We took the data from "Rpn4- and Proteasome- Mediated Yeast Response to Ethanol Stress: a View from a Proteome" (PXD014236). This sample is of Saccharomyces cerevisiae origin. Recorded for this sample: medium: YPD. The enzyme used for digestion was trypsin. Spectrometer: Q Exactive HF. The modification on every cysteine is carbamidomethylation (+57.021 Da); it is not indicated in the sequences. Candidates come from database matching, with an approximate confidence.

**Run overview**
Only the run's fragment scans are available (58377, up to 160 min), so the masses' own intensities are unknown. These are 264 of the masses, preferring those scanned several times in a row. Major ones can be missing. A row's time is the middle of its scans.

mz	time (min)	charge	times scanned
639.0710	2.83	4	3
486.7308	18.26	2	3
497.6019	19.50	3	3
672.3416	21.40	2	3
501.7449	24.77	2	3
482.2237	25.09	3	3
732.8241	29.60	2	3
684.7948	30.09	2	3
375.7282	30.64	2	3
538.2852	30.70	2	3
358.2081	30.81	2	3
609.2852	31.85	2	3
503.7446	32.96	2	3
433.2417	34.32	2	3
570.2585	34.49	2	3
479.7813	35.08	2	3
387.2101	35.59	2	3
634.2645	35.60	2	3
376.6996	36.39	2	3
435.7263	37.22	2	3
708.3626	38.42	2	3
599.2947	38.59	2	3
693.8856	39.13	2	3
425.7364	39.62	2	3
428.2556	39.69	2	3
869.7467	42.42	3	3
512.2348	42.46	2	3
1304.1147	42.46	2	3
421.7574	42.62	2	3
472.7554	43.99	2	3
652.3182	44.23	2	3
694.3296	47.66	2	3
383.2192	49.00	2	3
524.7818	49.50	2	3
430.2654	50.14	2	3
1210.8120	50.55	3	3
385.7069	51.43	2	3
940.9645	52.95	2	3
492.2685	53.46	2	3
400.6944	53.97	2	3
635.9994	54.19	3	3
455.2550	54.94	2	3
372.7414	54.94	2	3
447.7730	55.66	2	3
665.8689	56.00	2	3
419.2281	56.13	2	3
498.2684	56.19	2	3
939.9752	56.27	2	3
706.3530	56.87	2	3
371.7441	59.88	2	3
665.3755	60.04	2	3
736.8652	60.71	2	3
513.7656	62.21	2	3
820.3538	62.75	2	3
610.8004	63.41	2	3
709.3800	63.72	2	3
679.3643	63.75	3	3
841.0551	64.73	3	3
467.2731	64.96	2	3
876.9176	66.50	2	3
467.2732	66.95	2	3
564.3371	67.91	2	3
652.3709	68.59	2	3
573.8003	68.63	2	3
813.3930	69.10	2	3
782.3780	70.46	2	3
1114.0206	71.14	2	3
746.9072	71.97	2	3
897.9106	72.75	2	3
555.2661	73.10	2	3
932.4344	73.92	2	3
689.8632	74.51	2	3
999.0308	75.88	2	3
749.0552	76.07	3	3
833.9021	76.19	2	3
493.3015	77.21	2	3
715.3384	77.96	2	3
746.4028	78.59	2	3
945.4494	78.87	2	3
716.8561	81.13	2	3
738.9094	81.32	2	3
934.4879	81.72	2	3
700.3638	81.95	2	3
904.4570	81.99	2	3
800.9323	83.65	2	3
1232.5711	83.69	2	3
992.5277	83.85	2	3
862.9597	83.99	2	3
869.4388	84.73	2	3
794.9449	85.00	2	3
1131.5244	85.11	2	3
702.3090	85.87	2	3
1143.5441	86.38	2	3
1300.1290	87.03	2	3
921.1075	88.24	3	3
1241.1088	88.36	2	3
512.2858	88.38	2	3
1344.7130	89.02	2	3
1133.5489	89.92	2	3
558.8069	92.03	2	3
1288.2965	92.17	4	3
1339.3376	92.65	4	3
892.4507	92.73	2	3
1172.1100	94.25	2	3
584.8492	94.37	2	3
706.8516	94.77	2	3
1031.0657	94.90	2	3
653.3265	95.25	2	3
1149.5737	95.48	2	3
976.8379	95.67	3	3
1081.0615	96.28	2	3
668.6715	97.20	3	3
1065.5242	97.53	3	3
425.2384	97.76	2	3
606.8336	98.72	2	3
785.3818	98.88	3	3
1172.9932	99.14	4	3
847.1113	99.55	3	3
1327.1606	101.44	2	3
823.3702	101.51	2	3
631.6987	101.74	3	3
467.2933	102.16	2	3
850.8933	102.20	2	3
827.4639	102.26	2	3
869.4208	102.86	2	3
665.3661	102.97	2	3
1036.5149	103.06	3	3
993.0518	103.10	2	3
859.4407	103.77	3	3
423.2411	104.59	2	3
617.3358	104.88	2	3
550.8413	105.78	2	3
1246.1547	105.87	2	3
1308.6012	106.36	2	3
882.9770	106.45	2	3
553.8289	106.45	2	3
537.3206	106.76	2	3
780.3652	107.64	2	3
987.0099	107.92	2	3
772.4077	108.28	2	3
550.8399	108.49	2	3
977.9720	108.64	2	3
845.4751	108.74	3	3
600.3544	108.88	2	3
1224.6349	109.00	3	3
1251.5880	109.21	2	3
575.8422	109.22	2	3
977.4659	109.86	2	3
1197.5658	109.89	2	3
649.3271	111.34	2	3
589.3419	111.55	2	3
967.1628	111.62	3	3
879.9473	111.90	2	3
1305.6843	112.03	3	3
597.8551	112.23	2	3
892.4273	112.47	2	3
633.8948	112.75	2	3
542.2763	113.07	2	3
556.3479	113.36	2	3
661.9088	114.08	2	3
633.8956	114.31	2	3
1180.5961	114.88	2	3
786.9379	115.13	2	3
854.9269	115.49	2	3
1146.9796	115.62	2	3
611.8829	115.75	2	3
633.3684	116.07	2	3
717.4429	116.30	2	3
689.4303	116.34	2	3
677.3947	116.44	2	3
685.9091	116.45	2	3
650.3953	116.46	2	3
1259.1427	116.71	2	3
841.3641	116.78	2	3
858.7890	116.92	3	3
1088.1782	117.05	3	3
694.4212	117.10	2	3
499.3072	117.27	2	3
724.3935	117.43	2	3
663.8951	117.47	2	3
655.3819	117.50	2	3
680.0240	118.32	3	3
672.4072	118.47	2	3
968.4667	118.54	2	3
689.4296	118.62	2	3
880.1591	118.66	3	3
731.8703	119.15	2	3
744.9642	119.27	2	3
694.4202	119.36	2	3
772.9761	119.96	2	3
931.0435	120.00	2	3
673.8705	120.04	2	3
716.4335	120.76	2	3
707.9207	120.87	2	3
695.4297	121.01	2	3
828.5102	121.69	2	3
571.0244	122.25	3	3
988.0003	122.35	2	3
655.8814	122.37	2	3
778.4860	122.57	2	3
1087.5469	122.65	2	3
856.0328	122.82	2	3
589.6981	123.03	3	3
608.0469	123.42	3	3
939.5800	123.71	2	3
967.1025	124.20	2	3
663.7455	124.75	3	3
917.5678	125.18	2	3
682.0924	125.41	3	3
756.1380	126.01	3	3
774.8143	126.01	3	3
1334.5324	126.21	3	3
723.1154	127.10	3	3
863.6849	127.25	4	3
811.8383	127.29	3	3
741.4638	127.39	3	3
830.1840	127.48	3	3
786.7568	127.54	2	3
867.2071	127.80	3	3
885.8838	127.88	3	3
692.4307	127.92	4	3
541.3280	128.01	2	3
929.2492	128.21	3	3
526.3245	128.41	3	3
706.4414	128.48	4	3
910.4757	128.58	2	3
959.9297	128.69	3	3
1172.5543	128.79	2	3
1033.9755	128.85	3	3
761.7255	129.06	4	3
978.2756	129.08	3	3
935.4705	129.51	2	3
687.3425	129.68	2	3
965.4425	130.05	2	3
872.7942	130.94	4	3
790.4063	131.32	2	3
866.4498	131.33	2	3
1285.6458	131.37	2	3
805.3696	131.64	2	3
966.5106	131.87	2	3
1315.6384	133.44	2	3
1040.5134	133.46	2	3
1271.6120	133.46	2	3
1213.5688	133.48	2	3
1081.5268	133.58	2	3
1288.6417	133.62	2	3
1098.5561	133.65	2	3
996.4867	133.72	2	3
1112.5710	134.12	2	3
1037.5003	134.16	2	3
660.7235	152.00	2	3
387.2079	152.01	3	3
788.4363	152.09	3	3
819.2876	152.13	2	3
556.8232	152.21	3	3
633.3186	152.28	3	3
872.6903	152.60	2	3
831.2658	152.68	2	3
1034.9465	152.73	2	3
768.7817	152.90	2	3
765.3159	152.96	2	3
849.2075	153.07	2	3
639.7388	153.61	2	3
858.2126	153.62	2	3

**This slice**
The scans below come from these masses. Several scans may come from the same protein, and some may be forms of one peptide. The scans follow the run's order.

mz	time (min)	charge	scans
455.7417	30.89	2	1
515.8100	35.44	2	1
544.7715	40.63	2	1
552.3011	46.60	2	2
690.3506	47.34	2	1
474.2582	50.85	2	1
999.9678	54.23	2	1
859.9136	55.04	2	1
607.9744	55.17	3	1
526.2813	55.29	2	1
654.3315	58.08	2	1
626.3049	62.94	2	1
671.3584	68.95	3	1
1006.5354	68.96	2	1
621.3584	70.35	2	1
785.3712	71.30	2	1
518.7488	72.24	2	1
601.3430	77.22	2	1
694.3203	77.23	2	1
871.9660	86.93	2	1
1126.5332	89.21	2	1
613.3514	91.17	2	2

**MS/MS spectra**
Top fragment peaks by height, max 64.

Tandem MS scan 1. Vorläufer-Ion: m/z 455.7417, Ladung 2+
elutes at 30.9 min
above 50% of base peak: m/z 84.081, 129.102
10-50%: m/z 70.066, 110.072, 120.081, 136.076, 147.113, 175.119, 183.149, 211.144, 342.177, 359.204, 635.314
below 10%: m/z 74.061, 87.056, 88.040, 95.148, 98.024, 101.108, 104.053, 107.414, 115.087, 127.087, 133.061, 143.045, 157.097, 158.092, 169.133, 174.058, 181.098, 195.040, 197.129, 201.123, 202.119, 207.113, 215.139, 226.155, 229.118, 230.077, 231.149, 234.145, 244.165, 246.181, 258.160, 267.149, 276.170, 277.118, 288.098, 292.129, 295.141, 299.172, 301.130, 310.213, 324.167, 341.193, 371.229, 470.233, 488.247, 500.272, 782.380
Ions assigned: immonium P (70.066), immonium K-NH3 (84.081), a1 (101.108), immonium F (120.081), y1-NH3 (158.092), y1 (175.119), b2-H2O (258.160), b2 (276.170), y3-H2O (341.193), y3-NH3 (342.177), y3 (359.204), y4-H2O (470.233), y4 (488.247), y5 (635.314), y6 (782.380)
Leading candidate: KFFEPSR (prob. 99%)

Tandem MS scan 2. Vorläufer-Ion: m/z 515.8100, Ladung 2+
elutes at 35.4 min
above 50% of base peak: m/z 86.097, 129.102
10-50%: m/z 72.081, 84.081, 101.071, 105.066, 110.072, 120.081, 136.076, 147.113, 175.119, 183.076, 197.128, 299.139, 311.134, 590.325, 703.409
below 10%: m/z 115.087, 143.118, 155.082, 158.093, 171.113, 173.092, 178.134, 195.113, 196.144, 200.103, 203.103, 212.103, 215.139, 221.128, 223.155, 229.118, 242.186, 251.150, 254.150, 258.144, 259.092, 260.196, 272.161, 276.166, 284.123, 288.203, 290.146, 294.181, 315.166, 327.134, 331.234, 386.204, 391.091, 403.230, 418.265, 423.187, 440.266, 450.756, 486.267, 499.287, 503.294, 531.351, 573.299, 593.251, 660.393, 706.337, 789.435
Ions assigned: immonium K-NH3 (84.081), immonium L/I (86.097), y1-H2O (129.102), y1 (147.113), b2 (242.186), y2 (260.196), y3 (331.234), y4 (418.265), y8-NH3^2 (450.756), y5 (531.351), y6 (660.393), y7 (789.435)
Leading candidate: IKEELSALK (prob. 99%)

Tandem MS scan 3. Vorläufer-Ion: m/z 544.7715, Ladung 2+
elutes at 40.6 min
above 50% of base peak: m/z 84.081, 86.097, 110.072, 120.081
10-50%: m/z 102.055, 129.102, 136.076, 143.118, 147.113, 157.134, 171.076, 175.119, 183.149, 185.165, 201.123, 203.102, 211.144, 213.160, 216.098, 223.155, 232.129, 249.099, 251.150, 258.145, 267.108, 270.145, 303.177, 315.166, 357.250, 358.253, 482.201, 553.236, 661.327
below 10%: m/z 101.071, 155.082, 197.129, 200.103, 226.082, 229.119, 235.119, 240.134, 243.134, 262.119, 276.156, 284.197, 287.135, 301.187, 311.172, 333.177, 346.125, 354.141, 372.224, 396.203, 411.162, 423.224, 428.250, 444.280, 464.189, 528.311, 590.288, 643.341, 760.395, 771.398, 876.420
Ions assigned: immonium K-NH3 (84.081), immonium L/I (86.097), a1 (102.055), immonium H (110.072), immonium F (120.081), y1-H2O (129.102), y1 (147.113), int(GAA) (200.103), int(SGA) (216.098), b2-H2O (249.099), y2-H2O (258.145), b2 (267.108), y2 (276.156), int(SGAA) (287.135), b3 (354.141), b4 (411.162), y3 (423.224), b5-H2O (464.189), b5 (482.201), b6 (553.236)
Leading candidate: [Acetyl]-SHSGAAIFEK (prob. 99%)

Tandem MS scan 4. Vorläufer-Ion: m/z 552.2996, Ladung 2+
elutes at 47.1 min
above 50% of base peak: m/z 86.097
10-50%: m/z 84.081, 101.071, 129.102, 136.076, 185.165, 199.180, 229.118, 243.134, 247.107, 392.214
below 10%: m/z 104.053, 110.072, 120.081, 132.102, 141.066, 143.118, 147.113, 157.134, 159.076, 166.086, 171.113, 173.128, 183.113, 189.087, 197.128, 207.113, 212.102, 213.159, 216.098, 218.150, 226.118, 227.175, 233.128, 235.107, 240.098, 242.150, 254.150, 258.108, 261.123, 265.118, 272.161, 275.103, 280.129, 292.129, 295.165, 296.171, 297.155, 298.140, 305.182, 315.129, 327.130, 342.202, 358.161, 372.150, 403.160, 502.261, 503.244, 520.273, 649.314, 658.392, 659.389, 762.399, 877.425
Ions assigned: immonium K-NH3 (84.081), immonium L/I (86.097), immonium Q (101.071), y1-H2O (129.102), int(SA-H2O) (141.066), y1 (147.113), int(SA) (159.076), a2 (199.180), int(QS) (216.098), y2 (218.150), b2 (227.175), int(LD) (229.118), int(EQ-H2O) (240.098), int(LE) (243.134), int(EQ) (258.108), y3 (305.182), b3 (342.202), int(DLE) (358.161), y4 (392.214), y5-H2O (502.261), y5-NH3 (503.244), y5 (520.273), y6 (649.314), y7 (762.399), y8 (877.425)
Leading candidate: LLDLEQSSAK (prob. 99%)

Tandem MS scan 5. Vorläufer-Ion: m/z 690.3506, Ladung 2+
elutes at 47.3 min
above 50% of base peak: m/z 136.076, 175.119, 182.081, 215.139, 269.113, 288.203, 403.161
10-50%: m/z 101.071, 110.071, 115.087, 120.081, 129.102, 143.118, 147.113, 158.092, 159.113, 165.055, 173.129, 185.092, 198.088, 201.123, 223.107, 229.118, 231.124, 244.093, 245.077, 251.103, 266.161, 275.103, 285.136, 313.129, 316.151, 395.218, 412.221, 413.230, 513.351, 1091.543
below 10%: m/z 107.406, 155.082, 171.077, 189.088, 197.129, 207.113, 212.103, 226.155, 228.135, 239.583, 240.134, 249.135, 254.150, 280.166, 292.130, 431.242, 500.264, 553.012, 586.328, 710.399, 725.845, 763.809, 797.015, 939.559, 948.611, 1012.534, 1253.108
Ions assigned: immonium H (110.071), immonium F (120.081), immonium Y (136.076), y1 (182.081), b2-NH3 (249.135), y2-H2O (251.103), b2 (266.161), y2 (269.113), b3-H2O (395.218), int(PSIN) (412.221), b3 (413.230), b6 (710.399)
Leading candidate: KHFPSINTSVSY (prob. 99%)

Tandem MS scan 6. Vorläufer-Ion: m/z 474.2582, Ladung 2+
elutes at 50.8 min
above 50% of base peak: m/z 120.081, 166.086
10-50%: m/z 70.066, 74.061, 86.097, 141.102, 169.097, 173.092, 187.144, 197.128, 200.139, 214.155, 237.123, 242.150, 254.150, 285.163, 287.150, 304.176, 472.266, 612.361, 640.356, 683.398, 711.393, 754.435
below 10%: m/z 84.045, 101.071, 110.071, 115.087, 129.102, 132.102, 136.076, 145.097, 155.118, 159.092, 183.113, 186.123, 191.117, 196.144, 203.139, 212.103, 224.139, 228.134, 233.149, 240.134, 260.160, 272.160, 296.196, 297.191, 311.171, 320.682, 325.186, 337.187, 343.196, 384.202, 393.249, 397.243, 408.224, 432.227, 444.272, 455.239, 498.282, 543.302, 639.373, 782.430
Ions assigned: immonium P (70.066), immonium F (120.081), int(PA-CO) (141.102), y1 (166.086), int(PA) (169.097), y2 (237.123), int(APA) (240.134), b5^2 (285.163), b2-NH3 (287.150), b2 (304.176), int(APAA) (311.171), b6^2 (320.682), int(PAPA) (337.187), b3-NH3 (384.202), int(PAPAA) (408.224), a4 (444.272), b4-NH3 (455.239), b4 (472.266), a6 (612.361), b6 (640.356), a7 (683.398), b7 (711.393), a8 (754.435), b8 (782.430)
Leading candidate: FRPAPAAAF (prob. 99%)

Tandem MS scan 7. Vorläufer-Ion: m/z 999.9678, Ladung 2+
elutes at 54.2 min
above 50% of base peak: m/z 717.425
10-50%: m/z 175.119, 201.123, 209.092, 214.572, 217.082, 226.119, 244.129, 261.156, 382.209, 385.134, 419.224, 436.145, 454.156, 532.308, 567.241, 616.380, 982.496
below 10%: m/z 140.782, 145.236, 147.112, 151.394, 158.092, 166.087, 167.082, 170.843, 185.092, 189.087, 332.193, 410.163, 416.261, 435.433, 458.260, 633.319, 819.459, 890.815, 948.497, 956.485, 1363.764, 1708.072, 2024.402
Ions assigned: y1 (147.112), a2 (189.087), b2 (217.082), y2-NH3 (244.129), y2 (261.156), y3 (332.193), y4 (419.224), y5 (532.308), y8 (819.459), y9 (948.497)
Leading candidate: SEDKNDNTFESSLLSANK (prob. 90%)

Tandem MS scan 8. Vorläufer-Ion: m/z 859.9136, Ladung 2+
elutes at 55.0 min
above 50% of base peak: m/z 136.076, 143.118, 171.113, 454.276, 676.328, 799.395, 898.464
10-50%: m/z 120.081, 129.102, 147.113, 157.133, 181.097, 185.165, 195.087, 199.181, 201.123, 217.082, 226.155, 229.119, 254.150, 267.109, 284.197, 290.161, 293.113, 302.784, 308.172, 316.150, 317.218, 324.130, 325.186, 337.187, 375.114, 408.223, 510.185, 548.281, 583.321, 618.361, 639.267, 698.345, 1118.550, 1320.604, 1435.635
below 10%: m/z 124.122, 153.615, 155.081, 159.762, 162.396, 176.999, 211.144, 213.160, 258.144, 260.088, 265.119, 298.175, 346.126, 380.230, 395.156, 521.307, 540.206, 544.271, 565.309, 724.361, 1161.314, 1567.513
Ions assigned: y1-H2O (129.102), immonium Y (136.076), a2 (143.118), y1 (147.113), b2 (171.113), int(HG) (195.087), int(VT) (201.123), int(TD) (217.082), int(ID) (229.119), int(SDG) (260.088), int(EH) (267.109), b3 (284.197), int(HGI) (308.172), int(IDS) (316.150), y3 (317.218), int(EHG) (324.130), int(TDE) (346.126), int(DSDG) (375.114), y4 (454.276), y5-H2O (565.309), y5 (583.321), y6 (698.345), y7 (799.395), y8 (898.464), y10 (1118.550), y12 (1320.604), y13 (1435.635)
Leading candidate: GLIDSDGYVTDEHGIK (prob. 99%)

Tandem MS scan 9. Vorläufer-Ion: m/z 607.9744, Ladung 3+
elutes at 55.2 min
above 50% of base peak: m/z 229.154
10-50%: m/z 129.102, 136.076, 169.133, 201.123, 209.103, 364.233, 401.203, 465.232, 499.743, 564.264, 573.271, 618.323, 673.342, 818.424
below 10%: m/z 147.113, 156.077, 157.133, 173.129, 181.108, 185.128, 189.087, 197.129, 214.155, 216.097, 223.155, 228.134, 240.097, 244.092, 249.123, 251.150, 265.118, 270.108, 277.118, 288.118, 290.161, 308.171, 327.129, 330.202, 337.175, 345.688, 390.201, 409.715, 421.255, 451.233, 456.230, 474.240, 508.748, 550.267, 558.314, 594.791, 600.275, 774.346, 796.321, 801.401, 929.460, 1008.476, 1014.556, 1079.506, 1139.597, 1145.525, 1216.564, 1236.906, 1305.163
Ions assigned: immonium Y (136.076), int(AI-CO) (157.133), a2 (181.108), int(AI) (185.128), b2 (209.103), int(QS) (216.097), int(LH-CO) (223.155), y2 (229.154), int(DQ) (244.092), int(LH) (251.150), int(YT) (265.118), int(SEA-H2O) (270.108), int(SEA) (288.118), b3-H2O (290.161), b3 (308.171), y3 (330.202), b6^2 (337.175), b7^2 (401.203), b4 (421.255), b8-H2O^2 (456.230), b8^2 (465.232), b9-H2O^2 (499.743), b9^2 (508.748), b5 (558.314), b10-H2O^2 (564.264), b10^2 (573.271), b11-NH3^2 (600.275), b6 (673.342), b7 (801.401), b8 (929.460), b10 (1145.525), b11 (1216.564)
Leading candidate: HAVLHDQQSEAIYTPL (prob. 99%)

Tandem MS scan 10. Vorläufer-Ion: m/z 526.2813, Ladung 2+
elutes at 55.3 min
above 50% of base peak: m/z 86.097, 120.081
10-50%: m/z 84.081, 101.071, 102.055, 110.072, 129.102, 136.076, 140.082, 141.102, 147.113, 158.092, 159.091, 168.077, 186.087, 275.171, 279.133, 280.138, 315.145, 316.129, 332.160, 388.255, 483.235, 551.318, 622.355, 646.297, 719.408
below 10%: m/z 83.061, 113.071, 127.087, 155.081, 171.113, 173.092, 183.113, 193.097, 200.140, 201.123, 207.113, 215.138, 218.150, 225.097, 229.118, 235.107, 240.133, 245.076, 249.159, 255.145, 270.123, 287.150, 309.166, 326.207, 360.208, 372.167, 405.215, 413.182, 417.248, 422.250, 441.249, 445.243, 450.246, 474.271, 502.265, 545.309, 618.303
Ions assigned: immonium K-NH3 (84.081), immonium L/I (86.097), a1 (101.071), immonium F (120.081), y1-H2O (129.102), immonium Y (136.076), y1 (147.113), a2 (158.092), b2-H2O (168.077), int(LG) (171.113), b2 (186.087), y2-H2O (200.140), y2-NH3 (201.123), int(AY-CO) (207.113), y2 (218.150), int(AY) (235.107), y3 (275.171), b3-H2O (315.145), b3-NH3 (316.129), int(PAY) (332.160), y7^2 (360.208), y4 (388.255), int(AYLG) (405.215), b4-NH3 (413.182), int(PAYL) (445.243), b5-H2O (483.235), int(PAYLG) (502.265), y5 (551.318), y6 (622.355), b6-H2O (646.297), y7 (719.408)
Leading candidate: QGFPAYLGAK (prob. 99%)

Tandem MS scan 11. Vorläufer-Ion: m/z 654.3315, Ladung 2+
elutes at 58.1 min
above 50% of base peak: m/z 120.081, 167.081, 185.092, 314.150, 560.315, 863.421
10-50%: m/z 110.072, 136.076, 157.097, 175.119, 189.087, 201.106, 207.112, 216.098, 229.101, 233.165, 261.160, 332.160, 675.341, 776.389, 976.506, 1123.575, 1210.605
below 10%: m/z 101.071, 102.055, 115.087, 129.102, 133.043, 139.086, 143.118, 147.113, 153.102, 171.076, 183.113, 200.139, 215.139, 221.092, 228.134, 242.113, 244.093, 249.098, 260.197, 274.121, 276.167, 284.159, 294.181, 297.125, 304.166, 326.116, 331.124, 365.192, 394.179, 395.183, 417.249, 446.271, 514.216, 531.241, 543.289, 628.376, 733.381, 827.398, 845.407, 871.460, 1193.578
Ions assigned: immonium F (120.081), a2 (157.097), b2-H2O (167.081), int(ST-H2O) (171.076), y1 (175.119), b2 (185.092), int(ST) (189.087), int(NI-CO) (200.139), int(NI) (228.134), int(FL-CO) (233.165), int(FL) (261.160), y2 (276.167), a3 (304.166), b3-H2O (314.150), int(TDN) (331.124), b3 (332.160), y4 (446.271), y5-NH3 (543.289), y5 (560.315), y6 (675.341), y7 (776.389), y8-H2O (845.407), y8 (863.421), y9 (976.506), y10 (1123.575), y11-NH3 (1193.578), y11 (1210.605)
Leading candidate: PSFLSTDNIGTR (prob. 99%)

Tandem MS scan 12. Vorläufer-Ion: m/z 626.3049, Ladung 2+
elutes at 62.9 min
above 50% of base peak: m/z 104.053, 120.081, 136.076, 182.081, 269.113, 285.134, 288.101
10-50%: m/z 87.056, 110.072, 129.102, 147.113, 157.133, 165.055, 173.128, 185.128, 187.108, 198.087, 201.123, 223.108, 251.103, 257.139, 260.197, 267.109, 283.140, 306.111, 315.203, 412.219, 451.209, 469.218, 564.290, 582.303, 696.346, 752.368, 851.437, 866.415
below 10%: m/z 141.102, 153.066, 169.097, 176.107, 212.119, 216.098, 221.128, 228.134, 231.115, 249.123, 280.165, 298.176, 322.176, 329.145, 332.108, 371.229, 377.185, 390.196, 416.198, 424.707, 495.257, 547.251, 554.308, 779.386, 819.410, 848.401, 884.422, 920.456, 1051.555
Against scan 5, this peptide measures about 128.09 Da lighter. Shared peaks include that scan's y1 and y2. Shifted by that mass: scan 5's b3 to 285.134 (b2 here), b6 to 582.303 (b5 here).
Ions assigned: immonium N (87.056), immonium H (110.072), immonium F (120.081), immonium Y (136.076), int(SV-H2O) (169.097), int(SI-CO) (173.128), y1 (182.081), int(SV) (187.108), int(NT-H2O) (198.087), int(SI) (201.123), int(NT) (216.098), int(IN) (228.134), y2-H2O (251.103), a2 (257.139), y2 (269.113), int(PSI-H2O) (280.165), b2 (285.134), int(PSI) (298.176), b7-H2O^2 (390.196), int(PSIN) (412.219), b4-H2O (451.209), b4 (469.218), a5 (554.308), b5-H2O (564.290), b5 (582.303), b6 (696.346), b7-H2O (779.386), b8-H2O (866.415), b8 (884.422)
Leading candidate: HFPSINTSVSY (prob. 99%)

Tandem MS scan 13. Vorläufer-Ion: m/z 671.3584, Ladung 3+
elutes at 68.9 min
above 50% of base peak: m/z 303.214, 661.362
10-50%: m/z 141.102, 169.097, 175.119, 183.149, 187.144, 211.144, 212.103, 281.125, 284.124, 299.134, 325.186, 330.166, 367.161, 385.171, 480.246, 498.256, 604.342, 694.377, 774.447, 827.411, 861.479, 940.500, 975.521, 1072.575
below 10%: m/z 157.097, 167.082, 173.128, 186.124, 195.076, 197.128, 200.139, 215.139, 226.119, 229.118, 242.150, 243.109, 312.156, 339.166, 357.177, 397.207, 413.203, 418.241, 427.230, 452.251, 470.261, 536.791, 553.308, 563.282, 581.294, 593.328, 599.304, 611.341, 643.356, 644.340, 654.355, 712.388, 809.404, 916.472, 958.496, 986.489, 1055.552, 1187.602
Ions assigned: int(PA-CO) (141.102), int(PA) (169.097), y1 (175.119), a2 (183.149), int(TI-CO) (187.144), int(TI-H2O) (197.128), b2 (211.144), int(PN) (212.103), int(TI) (215.139), int(LD) (229.118), int(PNS-H2O) (281.125), int(PAD) (284.124), int(PNS) (299.134), y2 (303.214), int(DTI-H2O) (312.156), int(DTI) (330.166), int(PADT) (385.171), b4 (397.207), y3 (418.241), a5 (470.261), b5-H2O (480.246), b5 (498.256), y10^2 (536.791), b6-H2O (593.328), int(PADTIT) (599.304), y5 (604.342), b6 (611.341), y6-H2O (643.356), y6-NH3 (644.340), y6 (661.362), b7-H2O (694.377), b7 (712.388), y7 (774.447), y8 (861.479), b9 (940.500), y9-NH3 (958.496), y9 (975.521), y10-NH3 (1055.552), y10 (1072.575), y11 (1187.602)
Leading candidate: LPADTITLDPNSIGSVDKR (prob. 98%)

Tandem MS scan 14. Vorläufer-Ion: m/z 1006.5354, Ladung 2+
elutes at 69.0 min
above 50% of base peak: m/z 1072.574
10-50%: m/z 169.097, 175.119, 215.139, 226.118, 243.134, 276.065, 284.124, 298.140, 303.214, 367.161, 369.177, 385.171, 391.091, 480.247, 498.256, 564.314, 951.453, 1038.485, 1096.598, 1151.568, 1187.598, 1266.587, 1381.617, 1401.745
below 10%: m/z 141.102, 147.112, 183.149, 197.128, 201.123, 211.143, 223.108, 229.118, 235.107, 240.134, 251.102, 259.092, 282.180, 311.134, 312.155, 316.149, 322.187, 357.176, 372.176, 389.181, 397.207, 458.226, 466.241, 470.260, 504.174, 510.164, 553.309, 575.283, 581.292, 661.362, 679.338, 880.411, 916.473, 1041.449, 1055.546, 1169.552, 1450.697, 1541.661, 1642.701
Same neutral mass as scan 13, in a different charge state and at about the same time. Recurring here: scan 13's b2, b4, b5, y1, y2, y6, y10 and y11.
Ions assigned: y1 (175.119), a2 (183.149), b2 (211.143), b3 (282.180), int(PAD) (284.124), y2 (303.214), int(PADT) (385.171), b4 (397.207), a5 (470.260), b5-H2O (480.247), b5 (498.256), y6 (661.362), y10-NH3 (1055.546), y10 (1072.574), y11 (1187.598)
Leading candidate: LPADTITLDPNSIGSVDKR (prob. 99%)

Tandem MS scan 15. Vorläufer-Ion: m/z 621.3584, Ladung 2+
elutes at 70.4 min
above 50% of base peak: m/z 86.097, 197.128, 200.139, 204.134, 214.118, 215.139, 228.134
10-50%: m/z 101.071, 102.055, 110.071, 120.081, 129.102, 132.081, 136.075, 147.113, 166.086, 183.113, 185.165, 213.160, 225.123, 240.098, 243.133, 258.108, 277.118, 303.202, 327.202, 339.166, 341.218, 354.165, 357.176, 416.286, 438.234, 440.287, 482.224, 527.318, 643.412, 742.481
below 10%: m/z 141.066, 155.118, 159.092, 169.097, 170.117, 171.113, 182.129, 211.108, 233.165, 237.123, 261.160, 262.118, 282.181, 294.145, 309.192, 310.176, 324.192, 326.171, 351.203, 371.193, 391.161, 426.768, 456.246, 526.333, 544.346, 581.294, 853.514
Ions assigned: immonium L/I (86.097), immonium Q (101.071), a1 (102.055), y1-H2O (129.102), y1 (147.113), y2 (204.134), a2 (215.139), b2-H2O (225.123), b2 (243.133), y3 (303.202), int(QVV) (327.202), int(EQV-H2O) (339.166), int(VQL) (341.218), b3-H2O (354.165), int(EQV) (357.176), int(LEQ) (371.193), y4 (416.286), int(VVQL) (440.287), int(EQVV) (456.246), b4-H2O (482.224), y5-NH3 (527.318), y5 (544.346), b5-H2O (581.294), y6 (643.412), y7 (742.481), y8-NH3 (853.514)
Leading candidate: ELEQVVQLVGK (prob. 99%)

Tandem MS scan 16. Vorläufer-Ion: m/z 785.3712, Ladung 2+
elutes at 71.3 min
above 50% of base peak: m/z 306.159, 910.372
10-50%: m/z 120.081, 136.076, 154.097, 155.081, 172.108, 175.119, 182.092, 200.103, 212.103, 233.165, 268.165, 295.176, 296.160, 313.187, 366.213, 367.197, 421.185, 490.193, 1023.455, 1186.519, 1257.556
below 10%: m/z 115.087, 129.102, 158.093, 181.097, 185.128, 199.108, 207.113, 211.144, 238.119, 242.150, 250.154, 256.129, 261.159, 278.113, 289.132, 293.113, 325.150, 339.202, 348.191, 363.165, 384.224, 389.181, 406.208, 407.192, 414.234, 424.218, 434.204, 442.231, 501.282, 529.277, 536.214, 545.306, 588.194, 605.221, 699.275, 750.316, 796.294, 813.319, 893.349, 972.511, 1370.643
Ions assigned: immonium F (120.081), y1-H2O (129.102), immonium Y (136.076), a2 (172.108), b2-H2O (182.092), b2 (200.103), b3-H2O (295.176), b3-NH3 (296.160), b3 (313.187), int(ALY) (348.191), y10 (1257.556), y11 (1370.643)
Leading candidate: QALYNFEDCGKPK (prob. 60%); something unlisted (prob. 40%)

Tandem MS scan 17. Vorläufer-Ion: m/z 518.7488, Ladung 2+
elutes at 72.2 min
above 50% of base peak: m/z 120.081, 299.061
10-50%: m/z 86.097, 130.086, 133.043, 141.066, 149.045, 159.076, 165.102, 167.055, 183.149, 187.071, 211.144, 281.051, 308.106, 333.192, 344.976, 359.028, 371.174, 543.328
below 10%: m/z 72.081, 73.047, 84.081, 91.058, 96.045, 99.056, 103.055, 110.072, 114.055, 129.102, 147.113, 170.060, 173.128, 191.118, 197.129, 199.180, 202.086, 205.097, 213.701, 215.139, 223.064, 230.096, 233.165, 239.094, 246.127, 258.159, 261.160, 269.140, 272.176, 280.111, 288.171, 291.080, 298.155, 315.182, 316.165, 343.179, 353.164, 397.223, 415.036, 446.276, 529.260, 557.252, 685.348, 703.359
Ions assigned: immonium K-NH3 (84.081), immonium L/I (86.097), immonium F (120.081), y1-H2O (129.102), y1-NH3 (130.086), immonium C(cam) (133.043), y1 (147.113), a2 (159.076), b2 (187.071), y2-H2O (315.182), y2-NH3 (316.165), y2 (333.192), int(CPI) (371.174), int(PIW) (397.223), y3 (446.276), y4 (543.328), int(CPIW) (557.252), y5 (703.359)
Leading candidate: DAFCPIWK (prob. 99%)

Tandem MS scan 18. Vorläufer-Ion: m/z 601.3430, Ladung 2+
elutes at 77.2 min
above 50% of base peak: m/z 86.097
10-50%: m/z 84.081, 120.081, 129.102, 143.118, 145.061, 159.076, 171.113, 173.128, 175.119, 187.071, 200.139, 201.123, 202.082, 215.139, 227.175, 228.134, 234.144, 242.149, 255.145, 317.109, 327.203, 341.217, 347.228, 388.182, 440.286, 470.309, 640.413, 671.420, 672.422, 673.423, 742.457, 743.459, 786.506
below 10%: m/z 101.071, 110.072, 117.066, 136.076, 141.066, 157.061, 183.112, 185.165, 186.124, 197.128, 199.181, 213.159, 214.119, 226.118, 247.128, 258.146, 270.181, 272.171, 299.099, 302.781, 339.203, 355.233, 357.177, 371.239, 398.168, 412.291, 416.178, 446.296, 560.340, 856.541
Ions assigned: immonium K-NH3 (84.081), immonium L/I (86.097), a2 (117.066), y1-H2O (129.102), b2 (145.061), b3 (202.082), y2 (234.144), b4-H2O (299.099), b4 (317.109), int(LNV) (327.203), int(LLN) (341.217), y3 (347.228), a5 (388.182), b5-H2O (398.168), b5 (416.178), int(VLLN) (440.286), y4 (446.296), y5 (560.340), y6 (673.423), y7 (786.506)
Leading candidate: SGGDVLLNVLSK (prob. 99%)

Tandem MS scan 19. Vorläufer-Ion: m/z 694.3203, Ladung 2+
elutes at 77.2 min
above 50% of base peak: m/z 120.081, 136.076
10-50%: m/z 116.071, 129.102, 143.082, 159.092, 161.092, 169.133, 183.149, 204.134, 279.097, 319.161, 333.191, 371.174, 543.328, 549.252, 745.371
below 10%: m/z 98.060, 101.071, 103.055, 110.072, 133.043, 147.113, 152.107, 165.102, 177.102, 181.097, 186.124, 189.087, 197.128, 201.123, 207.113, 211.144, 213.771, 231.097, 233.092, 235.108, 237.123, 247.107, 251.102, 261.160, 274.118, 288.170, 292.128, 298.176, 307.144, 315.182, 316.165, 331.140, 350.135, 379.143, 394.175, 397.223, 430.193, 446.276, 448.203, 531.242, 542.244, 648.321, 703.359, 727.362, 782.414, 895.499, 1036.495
Compared with scan 17, the neutral mass is about 351.14 Da heavier. Recurring here: that scan's y1, y2, y3, y4 and y5.
Ions assigned: immonium F (120.081), y1-H2O (129.102), immonium C(cam) (133.043), immonium Y (136.076), y1 (147.113), immonium W (159.092), a2 (161.092), int(PI-CO) (183.149), b2 (189.087), int(PI) (211.144), int(YD-CO) (251.102), int(YD) (279.097), y2-H2O (315.182), y2-NH3 (316.165), y2 (333.191), int(YDA) (350.135), int(CPI) (371.174), int(AFC) (379.143), int(PIW) (397.223), y3 (446.276), y4 (543.328), y5 (703.359), y8 (1036.495)
Leading candidate: STYDAFCPIWK (prob. 99%)

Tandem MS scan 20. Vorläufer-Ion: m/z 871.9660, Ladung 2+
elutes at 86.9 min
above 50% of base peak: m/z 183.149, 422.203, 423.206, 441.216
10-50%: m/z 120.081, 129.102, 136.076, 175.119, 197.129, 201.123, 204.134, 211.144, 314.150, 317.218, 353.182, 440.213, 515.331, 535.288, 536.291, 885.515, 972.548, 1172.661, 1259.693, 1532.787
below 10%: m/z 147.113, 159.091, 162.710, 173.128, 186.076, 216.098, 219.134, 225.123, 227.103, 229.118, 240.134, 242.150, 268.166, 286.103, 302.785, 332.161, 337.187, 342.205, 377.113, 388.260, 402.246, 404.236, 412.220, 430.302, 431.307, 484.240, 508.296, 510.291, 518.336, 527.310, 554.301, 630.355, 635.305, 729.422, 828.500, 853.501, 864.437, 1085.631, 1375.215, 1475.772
Ions assigned: y1 (175.119), a2 (183.149), b2 (211.144), b3 (268.166), b4-H2O (337.187), int(DLI) (342.205), y3 (402.246), b5 (484.240), y4 (515.331), y5 (630.355), y6 (729.422), y7 (828.500), y8 (885.515), y9 (972.548), y10 (1085.631), y11 (1172.661), y12 (1259.693), y14 (1475.772), y15 (1532.787)
Leading candidate: PIGSESSLSGVVDLINR (prob. 99%)

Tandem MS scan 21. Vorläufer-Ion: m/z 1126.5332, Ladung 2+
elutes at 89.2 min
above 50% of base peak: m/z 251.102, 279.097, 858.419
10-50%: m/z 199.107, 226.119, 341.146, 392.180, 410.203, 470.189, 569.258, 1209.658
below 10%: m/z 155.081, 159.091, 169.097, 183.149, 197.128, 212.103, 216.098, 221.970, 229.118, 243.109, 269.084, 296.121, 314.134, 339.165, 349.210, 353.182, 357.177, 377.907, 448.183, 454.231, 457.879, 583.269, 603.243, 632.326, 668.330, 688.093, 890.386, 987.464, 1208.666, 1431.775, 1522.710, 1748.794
Ions assigned: a2 (251.102), b2 (279.097), int(PES) (314.134), int(NEL-H2O) (339.165), int(PEN) (341.146), int(NEL) (357.177), b3 (392.180), int(EPEN) (470.189), int(PENEL) (583.269), y5 (632.326), y7 (858.419), y8 (987.464)
Leading candidate: DYLLPESNGYLEPENELEK (prob. 85%); something unlisted (prob. 15%)

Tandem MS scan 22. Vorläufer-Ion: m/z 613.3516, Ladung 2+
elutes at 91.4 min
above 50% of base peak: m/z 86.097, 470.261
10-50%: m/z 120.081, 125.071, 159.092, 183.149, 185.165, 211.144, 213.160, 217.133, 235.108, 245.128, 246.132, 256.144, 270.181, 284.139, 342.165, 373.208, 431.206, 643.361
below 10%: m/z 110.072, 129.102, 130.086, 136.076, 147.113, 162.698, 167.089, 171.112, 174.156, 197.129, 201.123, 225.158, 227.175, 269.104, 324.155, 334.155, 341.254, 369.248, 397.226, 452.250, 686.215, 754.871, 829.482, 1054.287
Ions assigned: immonium L/I (86.097), immonium F (120.081), y1-H2O (129.102), y1-NH3 (130.086), y1 (147.113), immonium W (159.092), a2 (183.149), int(VL-CO) (185.165), b2 (211.144), int(VL) (213.160), int(PW-CO) (256.144), int(PW) (284.139), int(PPE) (324.155), int(WF) (334.155), y3 (373.208), b3 (397.226), int(PWF) (431.206), y4-H2O (452.250), y4 (470.261), b5 (643.361), y7 (829.482)
Leading candidate: IPWFVLPPEK (prob. 99%)

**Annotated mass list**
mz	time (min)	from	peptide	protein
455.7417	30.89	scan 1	KFFEPSR	VMA1
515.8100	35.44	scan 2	IKEELSALK	COY1
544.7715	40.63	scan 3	[Acetyl]-SHSGAAIFEK	TFB1
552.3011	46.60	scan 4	LLDLEQSSAK	COY1
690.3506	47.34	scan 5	KHFPSINTSVSY	VMA1
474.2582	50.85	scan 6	FRPAPAAAF	VMA1
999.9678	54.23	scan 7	SEDKNDNTFESSLLSANK	COY1
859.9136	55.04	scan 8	GLIDSDGYVTDEHGIK	VMA1
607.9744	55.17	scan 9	HAVLHDQQSEAIYTPL	KGD1
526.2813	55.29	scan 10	QGFPAYLGAK	VMA1
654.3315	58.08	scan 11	PSFLSTDNIGTR	VMA1
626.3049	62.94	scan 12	HFPSINTSVSY	VMA1
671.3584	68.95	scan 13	LPADTITLDPNSIGSVDKR	UTP7
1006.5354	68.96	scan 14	LPADTITLDPNSIGSVDKR	UTP7
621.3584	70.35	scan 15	ELEQVVQLVGK	VMA1
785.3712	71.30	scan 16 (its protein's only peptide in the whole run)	QALYNFEDCGKPK (uncertain)	ATG7, if the peptide is right (rests on one peptide)
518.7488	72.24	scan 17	DAFCPIWK	VMA1
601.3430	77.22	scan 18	SGGDVLLNVLSK	VMA1
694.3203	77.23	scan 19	STYDAFCPIWK	VMA1
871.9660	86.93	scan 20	PIGSESSLSGVVDLINR	MEF1
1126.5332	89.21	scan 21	DYLLPESNGYLEPENELEK	UTP7
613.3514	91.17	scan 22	IPWFVLPPEK	NOG2

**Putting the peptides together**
- Scans 1, 5, 6, 8, 10, 11, 12, 15, 17, 18 and 19: 11 peptides of V-type proton ATPase catalytic subunit A (VMA1, P17255). These scans cover residues 587-598, 604-619, 669-680, 687-695, 833-842, 904-915, 949-959, 987-997 and 1040-1046 of its 1071 residues.
- Scans 2, 4 and 7: 3 peptides of Protein CASP (COY1, P34237). These scans cover residues 147-156, 345-353 and 370-387 of its 679 residues.
- Scans 13, 14 and 21: 2 peptides of U3 small nucleolar RNA-associated protein 7 (UTP7, P40055). These scans cover residues 64-82 and 437-455 of its 554 residues.